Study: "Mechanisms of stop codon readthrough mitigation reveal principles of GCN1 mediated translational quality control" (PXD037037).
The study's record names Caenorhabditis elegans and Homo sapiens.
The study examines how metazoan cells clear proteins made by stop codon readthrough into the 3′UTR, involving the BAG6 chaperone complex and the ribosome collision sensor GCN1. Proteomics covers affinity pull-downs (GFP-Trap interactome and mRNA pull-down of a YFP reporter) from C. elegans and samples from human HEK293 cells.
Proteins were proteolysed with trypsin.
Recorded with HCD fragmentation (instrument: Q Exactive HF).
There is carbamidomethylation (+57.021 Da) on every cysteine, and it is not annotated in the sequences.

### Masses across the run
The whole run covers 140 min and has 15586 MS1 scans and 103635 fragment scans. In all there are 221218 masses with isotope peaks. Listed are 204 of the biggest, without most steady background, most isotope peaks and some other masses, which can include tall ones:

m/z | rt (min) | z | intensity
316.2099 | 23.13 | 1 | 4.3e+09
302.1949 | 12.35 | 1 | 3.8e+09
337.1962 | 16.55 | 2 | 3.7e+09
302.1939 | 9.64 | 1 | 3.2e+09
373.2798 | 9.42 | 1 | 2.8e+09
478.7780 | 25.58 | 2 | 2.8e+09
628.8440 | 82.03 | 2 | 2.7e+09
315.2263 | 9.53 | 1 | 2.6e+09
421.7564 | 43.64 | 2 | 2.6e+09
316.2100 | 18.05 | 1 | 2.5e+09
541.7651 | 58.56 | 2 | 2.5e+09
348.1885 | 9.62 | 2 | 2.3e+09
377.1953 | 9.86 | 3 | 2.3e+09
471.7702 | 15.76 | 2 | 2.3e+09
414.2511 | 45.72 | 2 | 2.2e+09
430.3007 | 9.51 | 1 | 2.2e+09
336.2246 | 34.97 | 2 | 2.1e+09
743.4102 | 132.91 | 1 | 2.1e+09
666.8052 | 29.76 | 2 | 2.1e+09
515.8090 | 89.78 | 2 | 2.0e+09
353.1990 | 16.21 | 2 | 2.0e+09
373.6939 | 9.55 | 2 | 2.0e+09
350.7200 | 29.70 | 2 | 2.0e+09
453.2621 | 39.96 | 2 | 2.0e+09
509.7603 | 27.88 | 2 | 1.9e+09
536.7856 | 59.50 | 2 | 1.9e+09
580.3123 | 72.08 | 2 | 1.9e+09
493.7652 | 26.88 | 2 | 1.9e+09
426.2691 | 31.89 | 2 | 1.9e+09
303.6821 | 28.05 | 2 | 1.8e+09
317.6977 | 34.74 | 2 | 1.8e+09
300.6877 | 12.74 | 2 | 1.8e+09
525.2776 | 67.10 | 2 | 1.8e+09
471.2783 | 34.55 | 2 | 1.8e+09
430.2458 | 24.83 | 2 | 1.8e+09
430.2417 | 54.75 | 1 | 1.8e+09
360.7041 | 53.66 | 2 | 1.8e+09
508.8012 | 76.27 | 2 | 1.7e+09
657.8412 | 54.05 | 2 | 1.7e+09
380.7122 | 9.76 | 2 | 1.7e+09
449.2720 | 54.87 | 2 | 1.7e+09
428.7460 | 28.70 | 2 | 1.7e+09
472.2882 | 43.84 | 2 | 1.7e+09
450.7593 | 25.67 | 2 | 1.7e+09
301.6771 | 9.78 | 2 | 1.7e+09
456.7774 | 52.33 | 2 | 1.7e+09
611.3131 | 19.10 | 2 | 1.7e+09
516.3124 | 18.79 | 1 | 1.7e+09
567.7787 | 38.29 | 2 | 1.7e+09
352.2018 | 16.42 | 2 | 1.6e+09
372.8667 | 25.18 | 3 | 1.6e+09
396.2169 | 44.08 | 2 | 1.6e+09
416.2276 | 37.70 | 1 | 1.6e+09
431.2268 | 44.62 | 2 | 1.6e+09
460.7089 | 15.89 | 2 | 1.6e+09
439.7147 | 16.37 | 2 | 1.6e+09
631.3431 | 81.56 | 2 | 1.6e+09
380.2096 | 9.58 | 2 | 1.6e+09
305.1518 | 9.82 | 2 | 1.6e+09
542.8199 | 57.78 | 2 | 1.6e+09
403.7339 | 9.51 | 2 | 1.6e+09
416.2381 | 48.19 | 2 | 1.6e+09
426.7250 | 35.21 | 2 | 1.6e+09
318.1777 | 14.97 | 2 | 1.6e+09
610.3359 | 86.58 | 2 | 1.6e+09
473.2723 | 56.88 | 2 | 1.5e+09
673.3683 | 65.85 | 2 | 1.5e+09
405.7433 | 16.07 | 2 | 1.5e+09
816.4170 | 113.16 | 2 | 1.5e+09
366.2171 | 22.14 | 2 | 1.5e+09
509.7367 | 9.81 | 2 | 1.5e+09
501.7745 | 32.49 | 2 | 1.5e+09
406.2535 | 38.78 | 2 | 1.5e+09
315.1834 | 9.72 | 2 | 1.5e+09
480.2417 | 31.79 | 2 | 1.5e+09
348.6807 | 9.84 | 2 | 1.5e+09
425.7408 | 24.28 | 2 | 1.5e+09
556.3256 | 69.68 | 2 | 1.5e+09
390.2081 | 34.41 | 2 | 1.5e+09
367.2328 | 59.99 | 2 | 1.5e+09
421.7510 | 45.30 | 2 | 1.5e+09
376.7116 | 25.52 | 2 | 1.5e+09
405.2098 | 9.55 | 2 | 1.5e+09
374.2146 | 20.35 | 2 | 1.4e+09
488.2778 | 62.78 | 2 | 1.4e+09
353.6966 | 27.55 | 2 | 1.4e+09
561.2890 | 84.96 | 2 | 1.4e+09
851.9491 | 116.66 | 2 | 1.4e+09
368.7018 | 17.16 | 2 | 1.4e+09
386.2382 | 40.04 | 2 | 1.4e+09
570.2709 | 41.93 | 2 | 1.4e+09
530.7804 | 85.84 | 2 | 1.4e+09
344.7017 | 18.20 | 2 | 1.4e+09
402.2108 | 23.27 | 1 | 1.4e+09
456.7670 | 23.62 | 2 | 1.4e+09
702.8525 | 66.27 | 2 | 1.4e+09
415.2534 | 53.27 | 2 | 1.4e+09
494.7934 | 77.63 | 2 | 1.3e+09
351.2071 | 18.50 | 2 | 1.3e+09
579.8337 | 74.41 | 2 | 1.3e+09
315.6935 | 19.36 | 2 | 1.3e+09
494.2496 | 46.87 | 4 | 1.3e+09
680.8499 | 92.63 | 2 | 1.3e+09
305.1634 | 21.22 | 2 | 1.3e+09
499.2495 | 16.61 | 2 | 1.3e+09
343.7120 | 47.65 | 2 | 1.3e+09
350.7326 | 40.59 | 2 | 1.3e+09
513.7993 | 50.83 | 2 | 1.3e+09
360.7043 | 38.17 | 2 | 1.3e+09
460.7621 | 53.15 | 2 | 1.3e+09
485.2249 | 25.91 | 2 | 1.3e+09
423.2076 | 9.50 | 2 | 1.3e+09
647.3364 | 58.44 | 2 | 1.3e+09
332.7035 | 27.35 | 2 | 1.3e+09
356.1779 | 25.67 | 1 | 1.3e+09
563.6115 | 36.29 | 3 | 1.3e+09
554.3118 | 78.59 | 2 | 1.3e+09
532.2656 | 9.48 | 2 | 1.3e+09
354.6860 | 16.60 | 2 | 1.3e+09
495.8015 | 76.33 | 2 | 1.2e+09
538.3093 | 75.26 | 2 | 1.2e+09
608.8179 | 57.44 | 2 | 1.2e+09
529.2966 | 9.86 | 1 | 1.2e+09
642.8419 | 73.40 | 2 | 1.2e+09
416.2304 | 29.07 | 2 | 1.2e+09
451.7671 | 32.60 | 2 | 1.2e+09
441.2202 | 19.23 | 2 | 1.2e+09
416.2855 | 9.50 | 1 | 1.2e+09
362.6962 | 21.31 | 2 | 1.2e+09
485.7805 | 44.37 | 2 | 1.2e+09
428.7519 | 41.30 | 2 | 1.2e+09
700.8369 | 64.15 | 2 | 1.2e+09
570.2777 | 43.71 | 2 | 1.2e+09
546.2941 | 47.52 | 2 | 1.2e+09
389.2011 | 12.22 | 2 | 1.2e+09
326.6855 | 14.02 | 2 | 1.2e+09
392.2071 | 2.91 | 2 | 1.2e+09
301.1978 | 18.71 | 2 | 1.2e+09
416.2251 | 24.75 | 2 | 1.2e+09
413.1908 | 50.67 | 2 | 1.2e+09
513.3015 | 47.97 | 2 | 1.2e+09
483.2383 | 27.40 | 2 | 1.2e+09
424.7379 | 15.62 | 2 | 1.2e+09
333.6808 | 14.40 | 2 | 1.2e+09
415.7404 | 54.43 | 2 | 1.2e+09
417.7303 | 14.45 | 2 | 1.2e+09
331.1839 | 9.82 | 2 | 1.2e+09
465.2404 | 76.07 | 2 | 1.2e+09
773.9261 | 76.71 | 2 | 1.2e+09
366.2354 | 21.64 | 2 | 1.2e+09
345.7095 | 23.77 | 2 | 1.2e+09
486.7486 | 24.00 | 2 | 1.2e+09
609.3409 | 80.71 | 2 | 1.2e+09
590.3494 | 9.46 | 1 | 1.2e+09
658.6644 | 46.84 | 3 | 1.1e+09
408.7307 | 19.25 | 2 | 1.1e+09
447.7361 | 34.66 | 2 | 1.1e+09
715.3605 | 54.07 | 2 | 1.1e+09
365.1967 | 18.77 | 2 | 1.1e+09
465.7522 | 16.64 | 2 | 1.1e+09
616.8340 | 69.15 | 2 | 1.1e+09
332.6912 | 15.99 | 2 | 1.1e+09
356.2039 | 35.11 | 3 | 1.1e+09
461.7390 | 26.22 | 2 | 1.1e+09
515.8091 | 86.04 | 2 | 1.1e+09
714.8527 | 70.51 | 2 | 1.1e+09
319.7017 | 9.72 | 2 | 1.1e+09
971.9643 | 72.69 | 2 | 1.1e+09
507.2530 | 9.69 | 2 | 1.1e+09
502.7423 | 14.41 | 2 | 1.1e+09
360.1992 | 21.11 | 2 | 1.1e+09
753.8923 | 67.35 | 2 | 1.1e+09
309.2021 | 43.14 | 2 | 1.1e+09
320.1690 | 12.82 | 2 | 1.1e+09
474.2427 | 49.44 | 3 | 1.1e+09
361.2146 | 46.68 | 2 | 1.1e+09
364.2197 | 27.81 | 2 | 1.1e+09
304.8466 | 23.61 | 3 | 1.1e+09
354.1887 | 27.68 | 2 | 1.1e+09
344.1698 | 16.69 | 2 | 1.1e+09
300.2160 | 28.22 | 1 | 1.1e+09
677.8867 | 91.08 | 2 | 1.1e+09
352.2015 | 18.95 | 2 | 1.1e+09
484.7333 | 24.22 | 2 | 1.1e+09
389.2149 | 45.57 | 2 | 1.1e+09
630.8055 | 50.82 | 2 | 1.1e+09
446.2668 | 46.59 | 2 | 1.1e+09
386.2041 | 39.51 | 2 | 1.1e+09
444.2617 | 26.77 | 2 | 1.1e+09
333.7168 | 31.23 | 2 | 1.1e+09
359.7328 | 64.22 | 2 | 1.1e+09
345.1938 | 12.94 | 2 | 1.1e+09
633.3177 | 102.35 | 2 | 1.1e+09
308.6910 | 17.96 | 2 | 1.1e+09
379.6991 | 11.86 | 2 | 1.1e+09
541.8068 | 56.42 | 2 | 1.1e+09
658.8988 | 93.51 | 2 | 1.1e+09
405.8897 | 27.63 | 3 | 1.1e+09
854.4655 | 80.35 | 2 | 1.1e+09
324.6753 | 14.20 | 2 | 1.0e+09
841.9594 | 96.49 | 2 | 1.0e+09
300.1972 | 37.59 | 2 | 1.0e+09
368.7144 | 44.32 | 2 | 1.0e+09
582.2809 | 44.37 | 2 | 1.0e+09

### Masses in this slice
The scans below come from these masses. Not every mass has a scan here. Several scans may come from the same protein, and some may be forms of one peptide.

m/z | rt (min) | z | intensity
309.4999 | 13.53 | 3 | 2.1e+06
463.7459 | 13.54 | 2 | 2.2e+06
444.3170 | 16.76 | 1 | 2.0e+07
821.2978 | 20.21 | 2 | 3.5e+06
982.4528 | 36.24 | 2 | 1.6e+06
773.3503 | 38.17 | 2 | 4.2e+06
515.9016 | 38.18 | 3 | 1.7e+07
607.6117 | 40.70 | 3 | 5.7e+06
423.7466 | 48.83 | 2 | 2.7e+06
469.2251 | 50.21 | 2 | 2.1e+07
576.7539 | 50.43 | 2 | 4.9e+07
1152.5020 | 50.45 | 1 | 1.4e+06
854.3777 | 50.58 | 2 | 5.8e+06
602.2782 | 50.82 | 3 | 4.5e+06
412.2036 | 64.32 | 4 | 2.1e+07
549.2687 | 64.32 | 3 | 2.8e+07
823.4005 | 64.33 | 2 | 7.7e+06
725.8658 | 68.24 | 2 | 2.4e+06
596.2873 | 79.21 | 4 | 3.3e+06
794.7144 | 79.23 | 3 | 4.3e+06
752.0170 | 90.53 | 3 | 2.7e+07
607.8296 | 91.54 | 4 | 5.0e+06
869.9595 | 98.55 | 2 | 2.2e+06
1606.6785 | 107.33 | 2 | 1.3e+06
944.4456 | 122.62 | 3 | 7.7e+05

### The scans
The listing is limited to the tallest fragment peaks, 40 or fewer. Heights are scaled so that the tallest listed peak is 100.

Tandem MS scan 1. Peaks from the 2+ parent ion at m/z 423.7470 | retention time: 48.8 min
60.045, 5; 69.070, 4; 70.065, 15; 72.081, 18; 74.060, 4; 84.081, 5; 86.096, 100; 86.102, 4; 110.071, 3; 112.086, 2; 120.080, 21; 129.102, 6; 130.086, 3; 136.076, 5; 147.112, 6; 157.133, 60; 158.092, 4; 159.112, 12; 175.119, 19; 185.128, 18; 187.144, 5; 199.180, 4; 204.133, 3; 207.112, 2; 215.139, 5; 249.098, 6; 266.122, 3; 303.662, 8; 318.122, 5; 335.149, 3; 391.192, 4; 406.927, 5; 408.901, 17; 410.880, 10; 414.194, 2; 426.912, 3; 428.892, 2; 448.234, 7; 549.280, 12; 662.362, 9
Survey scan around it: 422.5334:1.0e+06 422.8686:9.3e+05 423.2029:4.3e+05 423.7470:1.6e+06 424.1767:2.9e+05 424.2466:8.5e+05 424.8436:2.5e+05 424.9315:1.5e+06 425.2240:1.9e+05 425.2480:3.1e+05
Best candidate: AIITICR, 0.90
Identified fragments: 86.10 L/I immonium | 157.13 a2 | 175.12 y1 | 185.13 b2 | 549.28 y4 | 662.36 y5 | 448.23 y3 | 187.14 int(IT-28) | 318.12 y2-17 | 215.14 int(IT) | 74.06 T immonium | 158.09 y1-17 | 335.15 y2 | 112.09 R-17 immonium

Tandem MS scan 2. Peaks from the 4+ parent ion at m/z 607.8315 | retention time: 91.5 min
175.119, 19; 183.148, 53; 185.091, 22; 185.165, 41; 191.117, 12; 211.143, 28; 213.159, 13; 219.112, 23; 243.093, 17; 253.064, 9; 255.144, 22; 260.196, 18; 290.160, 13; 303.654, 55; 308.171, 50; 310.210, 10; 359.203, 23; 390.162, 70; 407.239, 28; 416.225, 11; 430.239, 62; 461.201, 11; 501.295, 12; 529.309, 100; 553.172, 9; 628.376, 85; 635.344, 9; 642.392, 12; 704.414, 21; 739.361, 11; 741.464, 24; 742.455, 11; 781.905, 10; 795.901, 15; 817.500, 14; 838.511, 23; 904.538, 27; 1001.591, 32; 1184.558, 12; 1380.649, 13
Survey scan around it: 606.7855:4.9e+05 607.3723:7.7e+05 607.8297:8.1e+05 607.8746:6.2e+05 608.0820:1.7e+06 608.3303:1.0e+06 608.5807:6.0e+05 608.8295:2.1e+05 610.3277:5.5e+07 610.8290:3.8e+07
Best candidate: GLHVVEIR[Deamidated]EECGPLPIVVASPR, 0.30; else GLHVVEIREECGPLPIVVASPR with an M+1 precursor, 0.10
Identified fragments (top candidate): 529.31 y5 | 628.38 y6 | 430.24 y4 | 183.15 int(PL-28) | 308.17 b3 | 185.17 int(IV-28) | 211.14 int(PL) | 407.24 b4 | 741.46 y7 | 838.51 y8 | 359.20 y3 | 255.14 y2-17 | 185.09 int(SP) | 175.12 y1 | 795.90 b14^2 | 213.16 int(IV) | 290.16 b3-18 | 1380.65 b12 | 739.36 b13^2 | 310.21 int(PIV) | 635.34 b6

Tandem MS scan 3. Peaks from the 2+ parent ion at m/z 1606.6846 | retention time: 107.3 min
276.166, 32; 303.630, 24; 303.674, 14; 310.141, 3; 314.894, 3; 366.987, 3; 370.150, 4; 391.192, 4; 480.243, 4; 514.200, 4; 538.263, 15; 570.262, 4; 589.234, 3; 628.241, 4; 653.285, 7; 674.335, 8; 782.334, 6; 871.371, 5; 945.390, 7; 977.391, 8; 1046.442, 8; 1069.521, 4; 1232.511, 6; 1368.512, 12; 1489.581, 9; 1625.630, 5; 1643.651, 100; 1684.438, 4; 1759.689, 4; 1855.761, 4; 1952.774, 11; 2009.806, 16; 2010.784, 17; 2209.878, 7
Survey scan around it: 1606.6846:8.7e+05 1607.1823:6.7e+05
Best candidate: GWSGNSWGGISLGPPDPGPCGETYEDFDTR with an M+1 precursor, 0.90
Identified fragments: 1643.65 y14 | 276.17 y2 | 2009.81 y18 | 538.26 y4 | 1952.77 y17 | 1489.58 y12 | 1046.44 y8 | 945.39 y7 | 653.29 y5 | 782.33 y6 | 1232.51 y10 | 1625.63 y14-18 | 1855.76 y16 | 370.15 b4-18 | 391.19 y3 | 310.14 int(PPD) | 589.23 b6

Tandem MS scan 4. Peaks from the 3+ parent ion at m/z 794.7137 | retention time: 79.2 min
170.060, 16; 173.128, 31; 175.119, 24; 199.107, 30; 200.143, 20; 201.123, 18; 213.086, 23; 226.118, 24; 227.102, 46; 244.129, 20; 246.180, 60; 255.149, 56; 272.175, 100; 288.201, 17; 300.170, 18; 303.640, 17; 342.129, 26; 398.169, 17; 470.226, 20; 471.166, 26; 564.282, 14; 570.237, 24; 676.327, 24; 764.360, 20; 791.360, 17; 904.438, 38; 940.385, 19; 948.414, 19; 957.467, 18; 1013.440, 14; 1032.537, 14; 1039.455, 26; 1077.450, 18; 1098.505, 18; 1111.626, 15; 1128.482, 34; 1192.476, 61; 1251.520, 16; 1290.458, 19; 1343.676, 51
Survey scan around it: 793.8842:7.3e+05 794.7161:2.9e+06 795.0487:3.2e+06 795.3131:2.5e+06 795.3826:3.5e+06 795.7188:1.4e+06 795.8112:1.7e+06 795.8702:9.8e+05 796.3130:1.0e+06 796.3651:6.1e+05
Best candidate: KDPEPEDEVPDVKLDWEDVK, 0.99
Identified fragments: 246.18 y2 | 1343.68 y11 | 227.10 b2-17 | 904.44 y7 | 342.13 int(DPE) | 1039.46 b9 | 226.12 b2-18 | 676.33 y5 | 570.24 int(PEDEV) | 244.13 b2 | 470.23 b4 | 940.39 b8 | 791.36 y6 | 1032.54 y8

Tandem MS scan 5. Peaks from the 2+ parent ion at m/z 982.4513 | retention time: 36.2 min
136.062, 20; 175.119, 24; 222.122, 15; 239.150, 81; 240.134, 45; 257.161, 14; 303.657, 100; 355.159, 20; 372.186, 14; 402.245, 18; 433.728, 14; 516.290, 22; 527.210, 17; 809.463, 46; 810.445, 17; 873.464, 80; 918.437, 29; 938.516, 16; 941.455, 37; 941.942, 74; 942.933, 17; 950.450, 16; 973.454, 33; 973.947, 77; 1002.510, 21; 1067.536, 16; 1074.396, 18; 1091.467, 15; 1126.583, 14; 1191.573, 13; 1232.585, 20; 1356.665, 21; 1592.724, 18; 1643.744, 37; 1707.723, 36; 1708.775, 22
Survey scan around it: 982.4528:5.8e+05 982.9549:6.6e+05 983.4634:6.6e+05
Best candidate: QKN[Deamidated]GDTSTEEPM[Oxidation]LNVQR, 0.98
Identified fragments: 239.15 b2-18 | 873.46 y7 | 973.95 parent-17^2 | 809.46 y7-64 | 240.13 b2-17 | 1643.74 b15-18 | 1707.72 y15 | 973.45 parent-18^2 | 918.44 y16^2 | 175.12 y1 | 516.29 y4 | 1002.51 y8 | 355.16 b3-17 | 1232.59 y10 | 402.25 y3 | 1592.72 y14 | 527.21 b5-17 | 1091.47 b10 | 372.19 b3 | 257.16 b2

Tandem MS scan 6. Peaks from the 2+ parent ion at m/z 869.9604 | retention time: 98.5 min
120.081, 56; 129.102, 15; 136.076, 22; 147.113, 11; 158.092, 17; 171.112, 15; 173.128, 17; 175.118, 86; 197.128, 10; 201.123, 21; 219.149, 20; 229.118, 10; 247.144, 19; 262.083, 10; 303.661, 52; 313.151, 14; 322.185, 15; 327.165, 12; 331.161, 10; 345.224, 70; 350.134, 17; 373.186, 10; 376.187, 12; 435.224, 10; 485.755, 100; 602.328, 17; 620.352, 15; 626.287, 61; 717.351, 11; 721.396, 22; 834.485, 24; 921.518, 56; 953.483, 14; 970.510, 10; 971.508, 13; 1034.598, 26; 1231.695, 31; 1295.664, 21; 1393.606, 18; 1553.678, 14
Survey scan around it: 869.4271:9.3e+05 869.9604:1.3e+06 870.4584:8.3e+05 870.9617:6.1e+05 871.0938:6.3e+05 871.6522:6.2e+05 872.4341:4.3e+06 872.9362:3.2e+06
Best candidate: VSGSINM[Oxidation]LSLTQGLFR, 0.99
Identified fragments: 175.12 y1 | 120.08 F immonium | 921.52 y8 | 1034.60 y9 | 834.49 y7 | 721.40 y6 | 1295.66 y11 | 158.09 y1-17 | 322.19 y2 | 620.35 y5 | 313.15 b4-18 | 331.16 b4

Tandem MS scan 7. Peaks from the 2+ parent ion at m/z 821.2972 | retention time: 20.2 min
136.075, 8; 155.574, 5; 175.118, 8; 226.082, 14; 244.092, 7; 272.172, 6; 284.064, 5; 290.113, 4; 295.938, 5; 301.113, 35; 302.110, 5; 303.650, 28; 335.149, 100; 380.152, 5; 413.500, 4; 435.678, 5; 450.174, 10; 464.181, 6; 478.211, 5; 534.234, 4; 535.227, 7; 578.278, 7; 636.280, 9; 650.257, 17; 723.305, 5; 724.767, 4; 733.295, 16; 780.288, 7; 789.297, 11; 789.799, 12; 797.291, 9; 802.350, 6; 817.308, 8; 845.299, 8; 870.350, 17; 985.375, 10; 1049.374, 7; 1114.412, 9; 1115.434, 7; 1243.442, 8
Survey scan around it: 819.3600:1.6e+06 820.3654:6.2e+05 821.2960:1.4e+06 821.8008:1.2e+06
Best candidate: [Acetyl]-SNGYEDHM[Oxidation]AEDCR, 0.99
Identified fragments: 335.15 y2 | 301.11 b3 | 650.26 y5 | 870.35 y7-64 | 733.30 y6-64 | 226.08 b2-18 | 789.80 parent-64^2 M+1 | 789.30 parent-64^2 | 450.17 y3 | 985.38 y8-64 | 1114.41 y9-64 | 797.29 y6 | 175.12 y1 | 845.30 b7 | 1243.44 b11-64 | 136.08 Y immonium | 817.31 a7 | 1049.37 y8 | 244.09 b2 | 464.18 b4

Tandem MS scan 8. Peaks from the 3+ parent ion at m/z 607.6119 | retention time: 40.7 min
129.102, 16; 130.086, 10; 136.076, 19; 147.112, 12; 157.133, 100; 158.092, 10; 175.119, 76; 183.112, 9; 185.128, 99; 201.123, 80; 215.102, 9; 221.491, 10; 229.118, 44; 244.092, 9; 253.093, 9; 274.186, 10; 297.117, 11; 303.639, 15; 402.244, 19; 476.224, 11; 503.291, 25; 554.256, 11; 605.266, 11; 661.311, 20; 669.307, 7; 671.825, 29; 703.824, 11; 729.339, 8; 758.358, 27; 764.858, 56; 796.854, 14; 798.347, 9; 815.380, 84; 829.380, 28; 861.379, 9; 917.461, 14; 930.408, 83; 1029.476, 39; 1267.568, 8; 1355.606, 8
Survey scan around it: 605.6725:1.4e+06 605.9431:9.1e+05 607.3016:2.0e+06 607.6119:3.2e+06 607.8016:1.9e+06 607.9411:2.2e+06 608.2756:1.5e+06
Best candidate: VEADM[Oxidation]IQQREEWDR, 0.90
Identified fragments: 201.12 a2 | 175.12 y1 | 764.86 y12-64^2 | 229.12 b2 | 671.83 y10-64^2 | 829.38 y13-64^2 | 796.85 y12^2 | 605.27 y4 | 476.22 y3 | 703.82 y10^2 | 158.09 y1-17 | 861.38 y13^2

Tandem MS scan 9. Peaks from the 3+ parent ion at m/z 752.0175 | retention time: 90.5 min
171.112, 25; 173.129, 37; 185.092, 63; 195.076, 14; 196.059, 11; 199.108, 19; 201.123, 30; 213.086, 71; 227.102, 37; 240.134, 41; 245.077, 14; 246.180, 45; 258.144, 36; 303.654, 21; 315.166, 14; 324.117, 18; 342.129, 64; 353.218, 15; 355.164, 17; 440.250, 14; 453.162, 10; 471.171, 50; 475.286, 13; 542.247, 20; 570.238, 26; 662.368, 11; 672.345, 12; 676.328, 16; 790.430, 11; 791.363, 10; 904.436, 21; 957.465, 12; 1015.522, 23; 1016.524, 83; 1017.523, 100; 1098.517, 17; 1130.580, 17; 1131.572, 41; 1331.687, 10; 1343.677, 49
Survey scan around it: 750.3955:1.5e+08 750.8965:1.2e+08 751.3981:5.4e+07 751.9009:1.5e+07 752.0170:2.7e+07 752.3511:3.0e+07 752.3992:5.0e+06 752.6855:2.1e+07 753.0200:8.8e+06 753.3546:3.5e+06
Against scan 4, this peptide measures about 128.09 Da lighter. Shared peaks include scan 4's y2, y5, y7 and y11. Moved by the same mass: that scan's b4 to 342.13 (b3 here).
Best candidate: DPEPEDEVPDVKLDWEDVK, 0.90
Identified fragments: 213.09 b2 | 342.13 b3 | 185.09 a2 | 471.17 int(EPED) | 1343.68 y11 | 246.18 y2 | 570.24 int(PEDEV) | 904.44 y7 | 324.12 b3-18 | 676.33 y5 | 195.08 b2-18 | 440.25 int(PDVK) | 672.35 y11^2

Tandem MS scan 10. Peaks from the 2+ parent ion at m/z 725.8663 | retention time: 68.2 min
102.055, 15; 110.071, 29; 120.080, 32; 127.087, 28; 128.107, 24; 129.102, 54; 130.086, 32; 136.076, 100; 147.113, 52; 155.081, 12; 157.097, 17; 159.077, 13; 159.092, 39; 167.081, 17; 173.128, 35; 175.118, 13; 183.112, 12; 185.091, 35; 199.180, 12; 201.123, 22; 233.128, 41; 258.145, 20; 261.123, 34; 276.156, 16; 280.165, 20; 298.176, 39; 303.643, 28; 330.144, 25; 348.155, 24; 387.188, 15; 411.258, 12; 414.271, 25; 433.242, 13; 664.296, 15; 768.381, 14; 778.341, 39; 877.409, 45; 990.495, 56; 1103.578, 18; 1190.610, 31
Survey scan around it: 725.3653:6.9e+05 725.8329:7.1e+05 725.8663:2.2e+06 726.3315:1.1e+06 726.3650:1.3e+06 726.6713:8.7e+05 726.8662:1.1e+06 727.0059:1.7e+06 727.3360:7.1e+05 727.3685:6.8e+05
Best candidate: YPSIIVNCVEEK, 0.99
Identified fragments: 136.08 Y immonium | 990.50 y8 | 129.10 y1-18 | 147.11 y1 | 877.41 y7 | 233.13 a2 | 298.18 int(PSI) | 778.34 y6 | 173.13 int(SI-28) | 185.09 int(PS) | 261.12 b2 | 130.09 y1-17 | 1190.61 y10 | 330.14 b3-18 | 348.16 b3 | 201.12 int(SI) | 258.15 y2-18 | 280.17 int(PSI-18) | 1103.58 y9 | 157.10 int(PS-28) | 167.08 int(PS-18) | 276.16 y2 | 102.06 E immonium | 664.30 y5 | 387.19 y3-18 | 411.26 int(PSII) | 183.11 int(SI-18)

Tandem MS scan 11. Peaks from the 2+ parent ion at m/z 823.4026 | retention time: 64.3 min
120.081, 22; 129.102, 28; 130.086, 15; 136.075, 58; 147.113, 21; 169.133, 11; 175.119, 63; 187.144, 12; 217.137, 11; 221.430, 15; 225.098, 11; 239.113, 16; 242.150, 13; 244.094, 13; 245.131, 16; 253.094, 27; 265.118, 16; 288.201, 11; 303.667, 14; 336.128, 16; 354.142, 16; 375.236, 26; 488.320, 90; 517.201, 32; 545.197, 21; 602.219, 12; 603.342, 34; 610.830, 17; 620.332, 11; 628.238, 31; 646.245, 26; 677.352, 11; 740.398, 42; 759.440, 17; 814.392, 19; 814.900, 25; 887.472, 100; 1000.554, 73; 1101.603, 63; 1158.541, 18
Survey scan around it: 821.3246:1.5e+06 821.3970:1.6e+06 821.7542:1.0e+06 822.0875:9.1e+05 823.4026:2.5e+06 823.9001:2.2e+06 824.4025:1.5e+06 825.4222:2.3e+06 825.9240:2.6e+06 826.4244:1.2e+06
Best candidate: YEDHTIFHDISLR, 0.99
Identified fragments: 887.47 y7 | 488.32 y4 | 1000.55 y8 | 1101.60 y9 | 175.12 y1 | 136.08 Y immonium | 740.40 y6 | 603.34 y5 | 517.20 a4 | 628.24 b5-18 | 253.09 int(DH) | 646.25 b5 | 375.24 y3 | 814.90 parent-18^2 M+1 | 120.08 F immonium | 545.20 b4 | 814.39 parent-18^2 | 610.83 y10-18^2 | 354.14 int(DHT) | 336.13 int(DHT-18) | 239.11 int(HT) | 265.12 a2 | 677.35 y11^2 | 225.10 int(DH-28) | 288.20 y2

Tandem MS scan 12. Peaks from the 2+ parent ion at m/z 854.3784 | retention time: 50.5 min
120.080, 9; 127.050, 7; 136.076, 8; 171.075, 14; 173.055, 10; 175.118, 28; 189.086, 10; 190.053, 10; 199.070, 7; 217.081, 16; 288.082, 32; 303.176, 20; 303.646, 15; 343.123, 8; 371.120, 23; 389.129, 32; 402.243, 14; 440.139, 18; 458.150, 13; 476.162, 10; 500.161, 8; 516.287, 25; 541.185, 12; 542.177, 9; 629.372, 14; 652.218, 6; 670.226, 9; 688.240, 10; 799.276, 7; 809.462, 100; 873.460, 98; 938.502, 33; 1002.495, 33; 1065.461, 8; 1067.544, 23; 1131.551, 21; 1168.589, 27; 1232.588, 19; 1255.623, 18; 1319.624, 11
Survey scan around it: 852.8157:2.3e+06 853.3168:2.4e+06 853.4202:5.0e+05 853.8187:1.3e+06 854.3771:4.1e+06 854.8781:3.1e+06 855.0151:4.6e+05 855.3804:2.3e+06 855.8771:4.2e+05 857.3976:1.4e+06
Against scan 5, the neutral mass is about 256.15 Da lighter. Recurring here: that scan's y1, y3, y4, y7, y8 and y10.
Best candidate: N[Deamidated]GDTSTEEPM[Oxidation]LNVQR, 0.95
Identified fragments: 809.46 y7-64 | 873.46 y7 | 938.50 y8-64 | 1002.50 y8 | 288.08 b3 | 389.13 b4 | 175.12 y1 | 1168.59 y10-64 | 516.29 y4 | 371.12 b4-18 | 1067.54 y9-64 | 1131.55 y9 | 303.18 y2 | 1232.59 y10 | 1255.62 y11-64 | 217.08 int(DT) | 629.37 y5 | 402.24 y3 | 171.08 int(TS-18) | 458.15 b5-18 | 1319.62 y11 | 476.16 b5 | 189.09 int(TS) | 173.06 b2 | 688.24 b7-18 | 199.07 int(DT-18)

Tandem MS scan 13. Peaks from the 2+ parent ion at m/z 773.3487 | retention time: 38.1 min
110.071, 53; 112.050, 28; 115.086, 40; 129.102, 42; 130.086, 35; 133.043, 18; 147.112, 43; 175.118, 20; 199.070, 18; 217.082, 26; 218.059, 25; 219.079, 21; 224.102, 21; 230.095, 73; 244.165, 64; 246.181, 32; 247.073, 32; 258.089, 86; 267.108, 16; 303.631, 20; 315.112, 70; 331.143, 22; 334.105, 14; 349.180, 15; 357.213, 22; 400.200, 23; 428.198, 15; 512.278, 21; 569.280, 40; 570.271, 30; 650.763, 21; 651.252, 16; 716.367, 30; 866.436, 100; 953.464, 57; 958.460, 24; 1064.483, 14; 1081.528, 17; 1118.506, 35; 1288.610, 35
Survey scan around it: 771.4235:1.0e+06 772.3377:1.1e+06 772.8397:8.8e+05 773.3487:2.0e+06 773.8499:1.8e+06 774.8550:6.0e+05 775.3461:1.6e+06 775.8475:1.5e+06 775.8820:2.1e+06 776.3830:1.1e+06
Best candidate: PCGLCNQFGHEVK, 0.99
Identified fragments: 258.09 b2 | 230.10 a2 | 315.11 b3 | 110.07 H immonium | 147.11 y1 | 129.10 y1-18 | 130.09 y1-17 | 1118.51 y9 | 1288.61 y11 | 246.18 y2 | 716.37 y6 | 218.06 int(CG) | 958.46 y8 | 400.20 a4 | 357.21 y3-18 | 331.14 int(CGL) | 512.28 y4 | 650.76 b11^2 | 133.04 C(cam) immonium | 267.11 int(HE) | 428.20 b4

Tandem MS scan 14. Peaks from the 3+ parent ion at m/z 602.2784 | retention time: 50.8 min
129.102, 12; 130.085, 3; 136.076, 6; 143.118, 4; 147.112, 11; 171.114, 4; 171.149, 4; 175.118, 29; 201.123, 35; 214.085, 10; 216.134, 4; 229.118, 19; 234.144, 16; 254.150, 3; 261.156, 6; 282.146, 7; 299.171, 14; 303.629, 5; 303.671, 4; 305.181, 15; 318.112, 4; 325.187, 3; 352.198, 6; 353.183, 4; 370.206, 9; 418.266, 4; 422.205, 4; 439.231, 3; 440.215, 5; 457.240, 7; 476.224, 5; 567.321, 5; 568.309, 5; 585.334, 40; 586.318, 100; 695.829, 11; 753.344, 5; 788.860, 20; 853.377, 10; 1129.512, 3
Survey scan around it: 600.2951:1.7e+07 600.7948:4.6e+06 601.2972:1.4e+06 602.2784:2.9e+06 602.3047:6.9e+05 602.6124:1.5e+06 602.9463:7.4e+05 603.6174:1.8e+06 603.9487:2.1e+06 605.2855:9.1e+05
Relative to scan 8, the neutral mass is about 16.00 Da lighter. The peaks in common include scan 8's b2, y1 and y3. Moved by the same mass, divided by the ion's charge: that scan's y10^2 to 695.83, y12^2 to 788.86, y13^2 to 853.38.
Best candidate: VEADMIQQREEWDR, 0.90
Identified fragments: 201.12 a2 | 175.12 y1 | 788.86 y12^2 | 229.12 b2 | 695.83 y10^2 | 853.38 y13^2 | 370.21 int(IQQ) | 282.15 b3-18 | 476.22 y3 | 753.34 y11^2 | 318.11 int(ADM)

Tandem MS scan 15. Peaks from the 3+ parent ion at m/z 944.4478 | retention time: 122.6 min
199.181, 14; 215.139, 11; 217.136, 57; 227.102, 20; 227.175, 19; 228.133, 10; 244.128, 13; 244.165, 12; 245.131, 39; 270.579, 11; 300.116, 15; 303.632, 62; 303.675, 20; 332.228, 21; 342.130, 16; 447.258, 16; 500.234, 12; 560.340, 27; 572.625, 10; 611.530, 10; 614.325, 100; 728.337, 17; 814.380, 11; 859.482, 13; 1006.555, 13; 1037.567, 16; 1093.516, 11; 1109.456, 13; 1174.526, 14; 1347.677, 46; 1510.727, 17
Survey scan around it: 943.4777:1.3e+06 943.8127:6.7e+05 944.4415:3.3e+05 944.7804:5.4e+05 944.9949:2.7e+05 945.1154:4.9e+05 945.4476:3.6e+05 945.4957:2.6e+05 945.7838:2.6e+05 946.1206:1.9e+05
Best candidate: LMSDPDSSIIDFYPEDFAIDLN[Deamidated]GKK, 0.90
Identified fragments: 217.14 a2 | 1347.68 y12 | 245.13 b2 | 560.34 y5 | 332.23 y3 | 1510.73 y13 | 447.26 y4 | 342.13 int(PED) | 300.12 int(SDP) | 1174.53 b11 | 859.48 y8 | 1006.56 y9 | 500.23 int(PDSSI)

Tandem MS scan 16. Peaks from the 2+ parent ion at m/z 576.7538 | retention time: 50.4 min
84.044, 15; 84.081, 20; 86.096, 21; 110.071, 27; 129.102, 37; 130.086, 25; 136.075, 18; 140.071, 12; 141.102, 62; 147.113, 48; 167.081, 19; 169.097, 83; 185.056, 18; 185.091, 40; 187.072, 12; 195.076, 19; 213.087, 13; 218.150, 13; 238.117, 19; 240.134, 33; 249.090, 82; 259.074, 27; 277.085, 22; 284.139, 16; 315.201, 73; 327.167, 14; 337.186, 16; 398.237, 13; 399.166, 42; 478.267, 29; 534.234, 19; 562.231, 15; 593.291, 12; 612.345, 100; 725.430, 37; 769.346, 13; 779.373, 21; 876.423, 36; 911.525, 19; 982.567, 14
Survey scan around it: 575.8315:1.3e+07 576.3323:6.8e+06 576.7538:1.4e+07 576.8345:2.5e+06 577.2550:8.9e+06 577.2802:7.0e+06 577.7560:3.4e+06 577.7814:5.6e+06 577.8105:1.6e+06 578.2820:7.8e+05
Best candidate: M[Oxidation]EPWDYPAK, 0.99
Identified fragments: 249.09 a2 | 315.20 y3 | 147.11 y1 | 399.17 int(PWD) | 129.10 y1-18 | 876.42 y7 | 478.27 y4 | 259.07 b2-18 | 130.09 y1-17 | 277.09 b2 | 779.37 y6 | 84.08 K-17 immonium | 136.08 Y immonium | 562.23 int(PWDY) | 84.04 E-18 immonium | 213.09 b2-64 | 218.15 y2 | 593.29 y5
Likely also present: APASVLPAATPR, charge 2, m/z 575.83; its peaks: 169.10 b2 | 240.13 b3 | 327.17 b4 | 612.35 y6 | 725.43 y7 | 911.53 y9 | 982.57 y10

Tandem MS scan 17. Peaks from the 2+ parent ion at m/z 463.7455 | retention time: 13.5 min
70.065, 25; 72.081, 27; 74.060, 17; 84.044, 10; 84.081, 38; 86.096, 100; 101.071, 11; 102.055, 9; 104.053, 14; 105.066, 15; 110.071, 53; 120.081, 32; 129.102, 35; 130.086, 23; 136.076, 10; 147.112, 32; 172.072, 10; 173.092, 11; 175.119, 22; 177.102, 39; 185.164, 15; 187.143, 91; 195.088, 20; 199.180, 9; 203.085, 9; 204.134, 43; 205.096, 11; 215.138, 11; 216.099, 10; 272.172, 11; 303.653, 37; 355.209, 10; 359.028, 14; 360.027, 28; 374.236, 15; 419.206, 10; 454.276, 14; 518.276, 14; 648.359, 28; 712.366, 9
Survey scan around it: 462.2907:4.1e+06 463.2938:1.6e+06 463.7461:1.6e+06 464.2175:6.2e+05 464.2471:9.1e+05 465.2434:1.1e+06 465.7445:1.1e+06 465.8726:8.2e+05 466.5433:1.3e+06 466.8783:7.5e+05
Best candidate: TLGHVM[Oxidation]PR, 0.99
Identified fragments: 86.10 L/I immonium | 187.14 a2 | 110.07 H immonium | 648.36 y6-64 | 72.08 V immonium | 70.07 P immonium | 175.12 y1 | 195.09 int(GH) | 74.06 a1 | 518.28 y4 | 104.05 M immonium | 454.28 y4-64 | 272.17 y2 | 215.14 b2 | 355.21 y3-64 | 419.21 y3

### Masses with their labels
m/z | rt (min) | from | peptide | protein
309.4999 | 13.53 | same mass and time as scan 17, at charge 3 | TLGHVM[Oxidation]PR | XRN2
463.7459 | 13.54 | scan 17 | TLGHVM[Oxidation]PR | XRN2
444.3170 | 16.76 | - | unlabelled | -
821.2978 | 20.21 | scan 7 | [Acetyl]-SNGYEDHM[Oxidation]AEDCR | ELAVL1
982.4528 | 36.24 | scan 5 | QKN[Deamidated]GDTSTEEPM[Oxidation]LNVQR | MRPS34
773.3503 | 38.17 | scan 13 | PCGLCNQFGHEVK | XRN2
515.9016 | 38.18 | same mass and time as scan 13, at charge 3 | PCGLCNQFGHEVK | XRN2
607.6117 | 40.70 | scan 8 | VEADM[Oxidation]IQQREEWDR | MRPS5
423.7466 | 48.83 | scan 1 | AIITICR | MRPS5
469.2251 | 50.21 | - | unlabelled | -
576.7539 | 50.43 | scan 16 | M[Oxidation]EPWDYPAK | MRPS34
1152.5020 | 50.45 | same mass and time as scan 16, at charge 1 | M[Oxidation]EPWDYPAK | MRPS34
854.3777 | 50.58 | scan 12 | N[Deamidated]GDTSTEEPM[Oxidation]LNVQR | MRPS34
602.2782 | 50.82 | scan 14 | VEADMIQQREEWDR | MRPS5
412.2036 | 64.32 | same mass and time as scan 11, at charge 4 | YEDHTIFHDISLR | MRPS5
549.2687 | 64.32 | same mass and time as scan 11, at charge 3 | YEDHTIFHDISLR | MRPS5
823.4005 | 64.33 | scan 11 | YEDHTIFHDISLR | MRPS5
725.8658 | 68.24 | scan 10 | YPSIIVNCVEEK | XRN2
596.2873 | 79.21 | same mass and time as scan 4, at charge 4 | KDPEPEDEVPDVKLDWEDVK | MRPS5
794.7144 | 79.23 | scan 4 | KDPEPEDEVPDVKLDWEDVK | MRPS5
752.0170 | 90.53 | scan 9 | DPEPEDEVPDVKLDWEDVK | MRPS5
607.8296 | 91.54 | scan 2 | GLHVVEIR[Deamidated]EECGPLPIVVASPR (only a guess) | MRPS5, if the peptide is right
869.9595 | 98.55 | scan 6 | VSGSINM[Oxidation]LSLTQGLFR | MRPS5
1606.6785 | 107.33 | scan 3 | GWSGNSWGGISLGPPDPGPCGETYEDFDTR with an M+1 precursor | MRPS5
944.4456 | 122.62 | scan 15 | LMSDPDSSIIDFYPEDFAIDLN[Deamidated]GKK | XRN2

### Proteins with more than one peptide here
- Scans 1, 3, 4, 6, 8, 9, 11 and 14: 7 peptides of Small ribosomal subunit protein uS5m (MRPS5, P82675, Homo sapiens). These scans cover residues 168-181, 192-221, 285-297, 319-325, 336-351 and 393-412 of its 430 residues. Scan 2 may belong here too.
- Scans 5, 12 and 16: 3 peptides of Small ribosomal subunit protein mS34 (MRPS34, P82930, Homo sapiens). These scans cover residues 179-195 and 198-206 of its 218 residues.
- Scans 10, 13, 15 and 17: 4 peptides of 5'-3' exoribonuclease 2 (XRN2, Q9H0D6, Homo sapiens). These scans cover residues 14-25, 262-274, 617-641 and 817-824 of its 950 residues.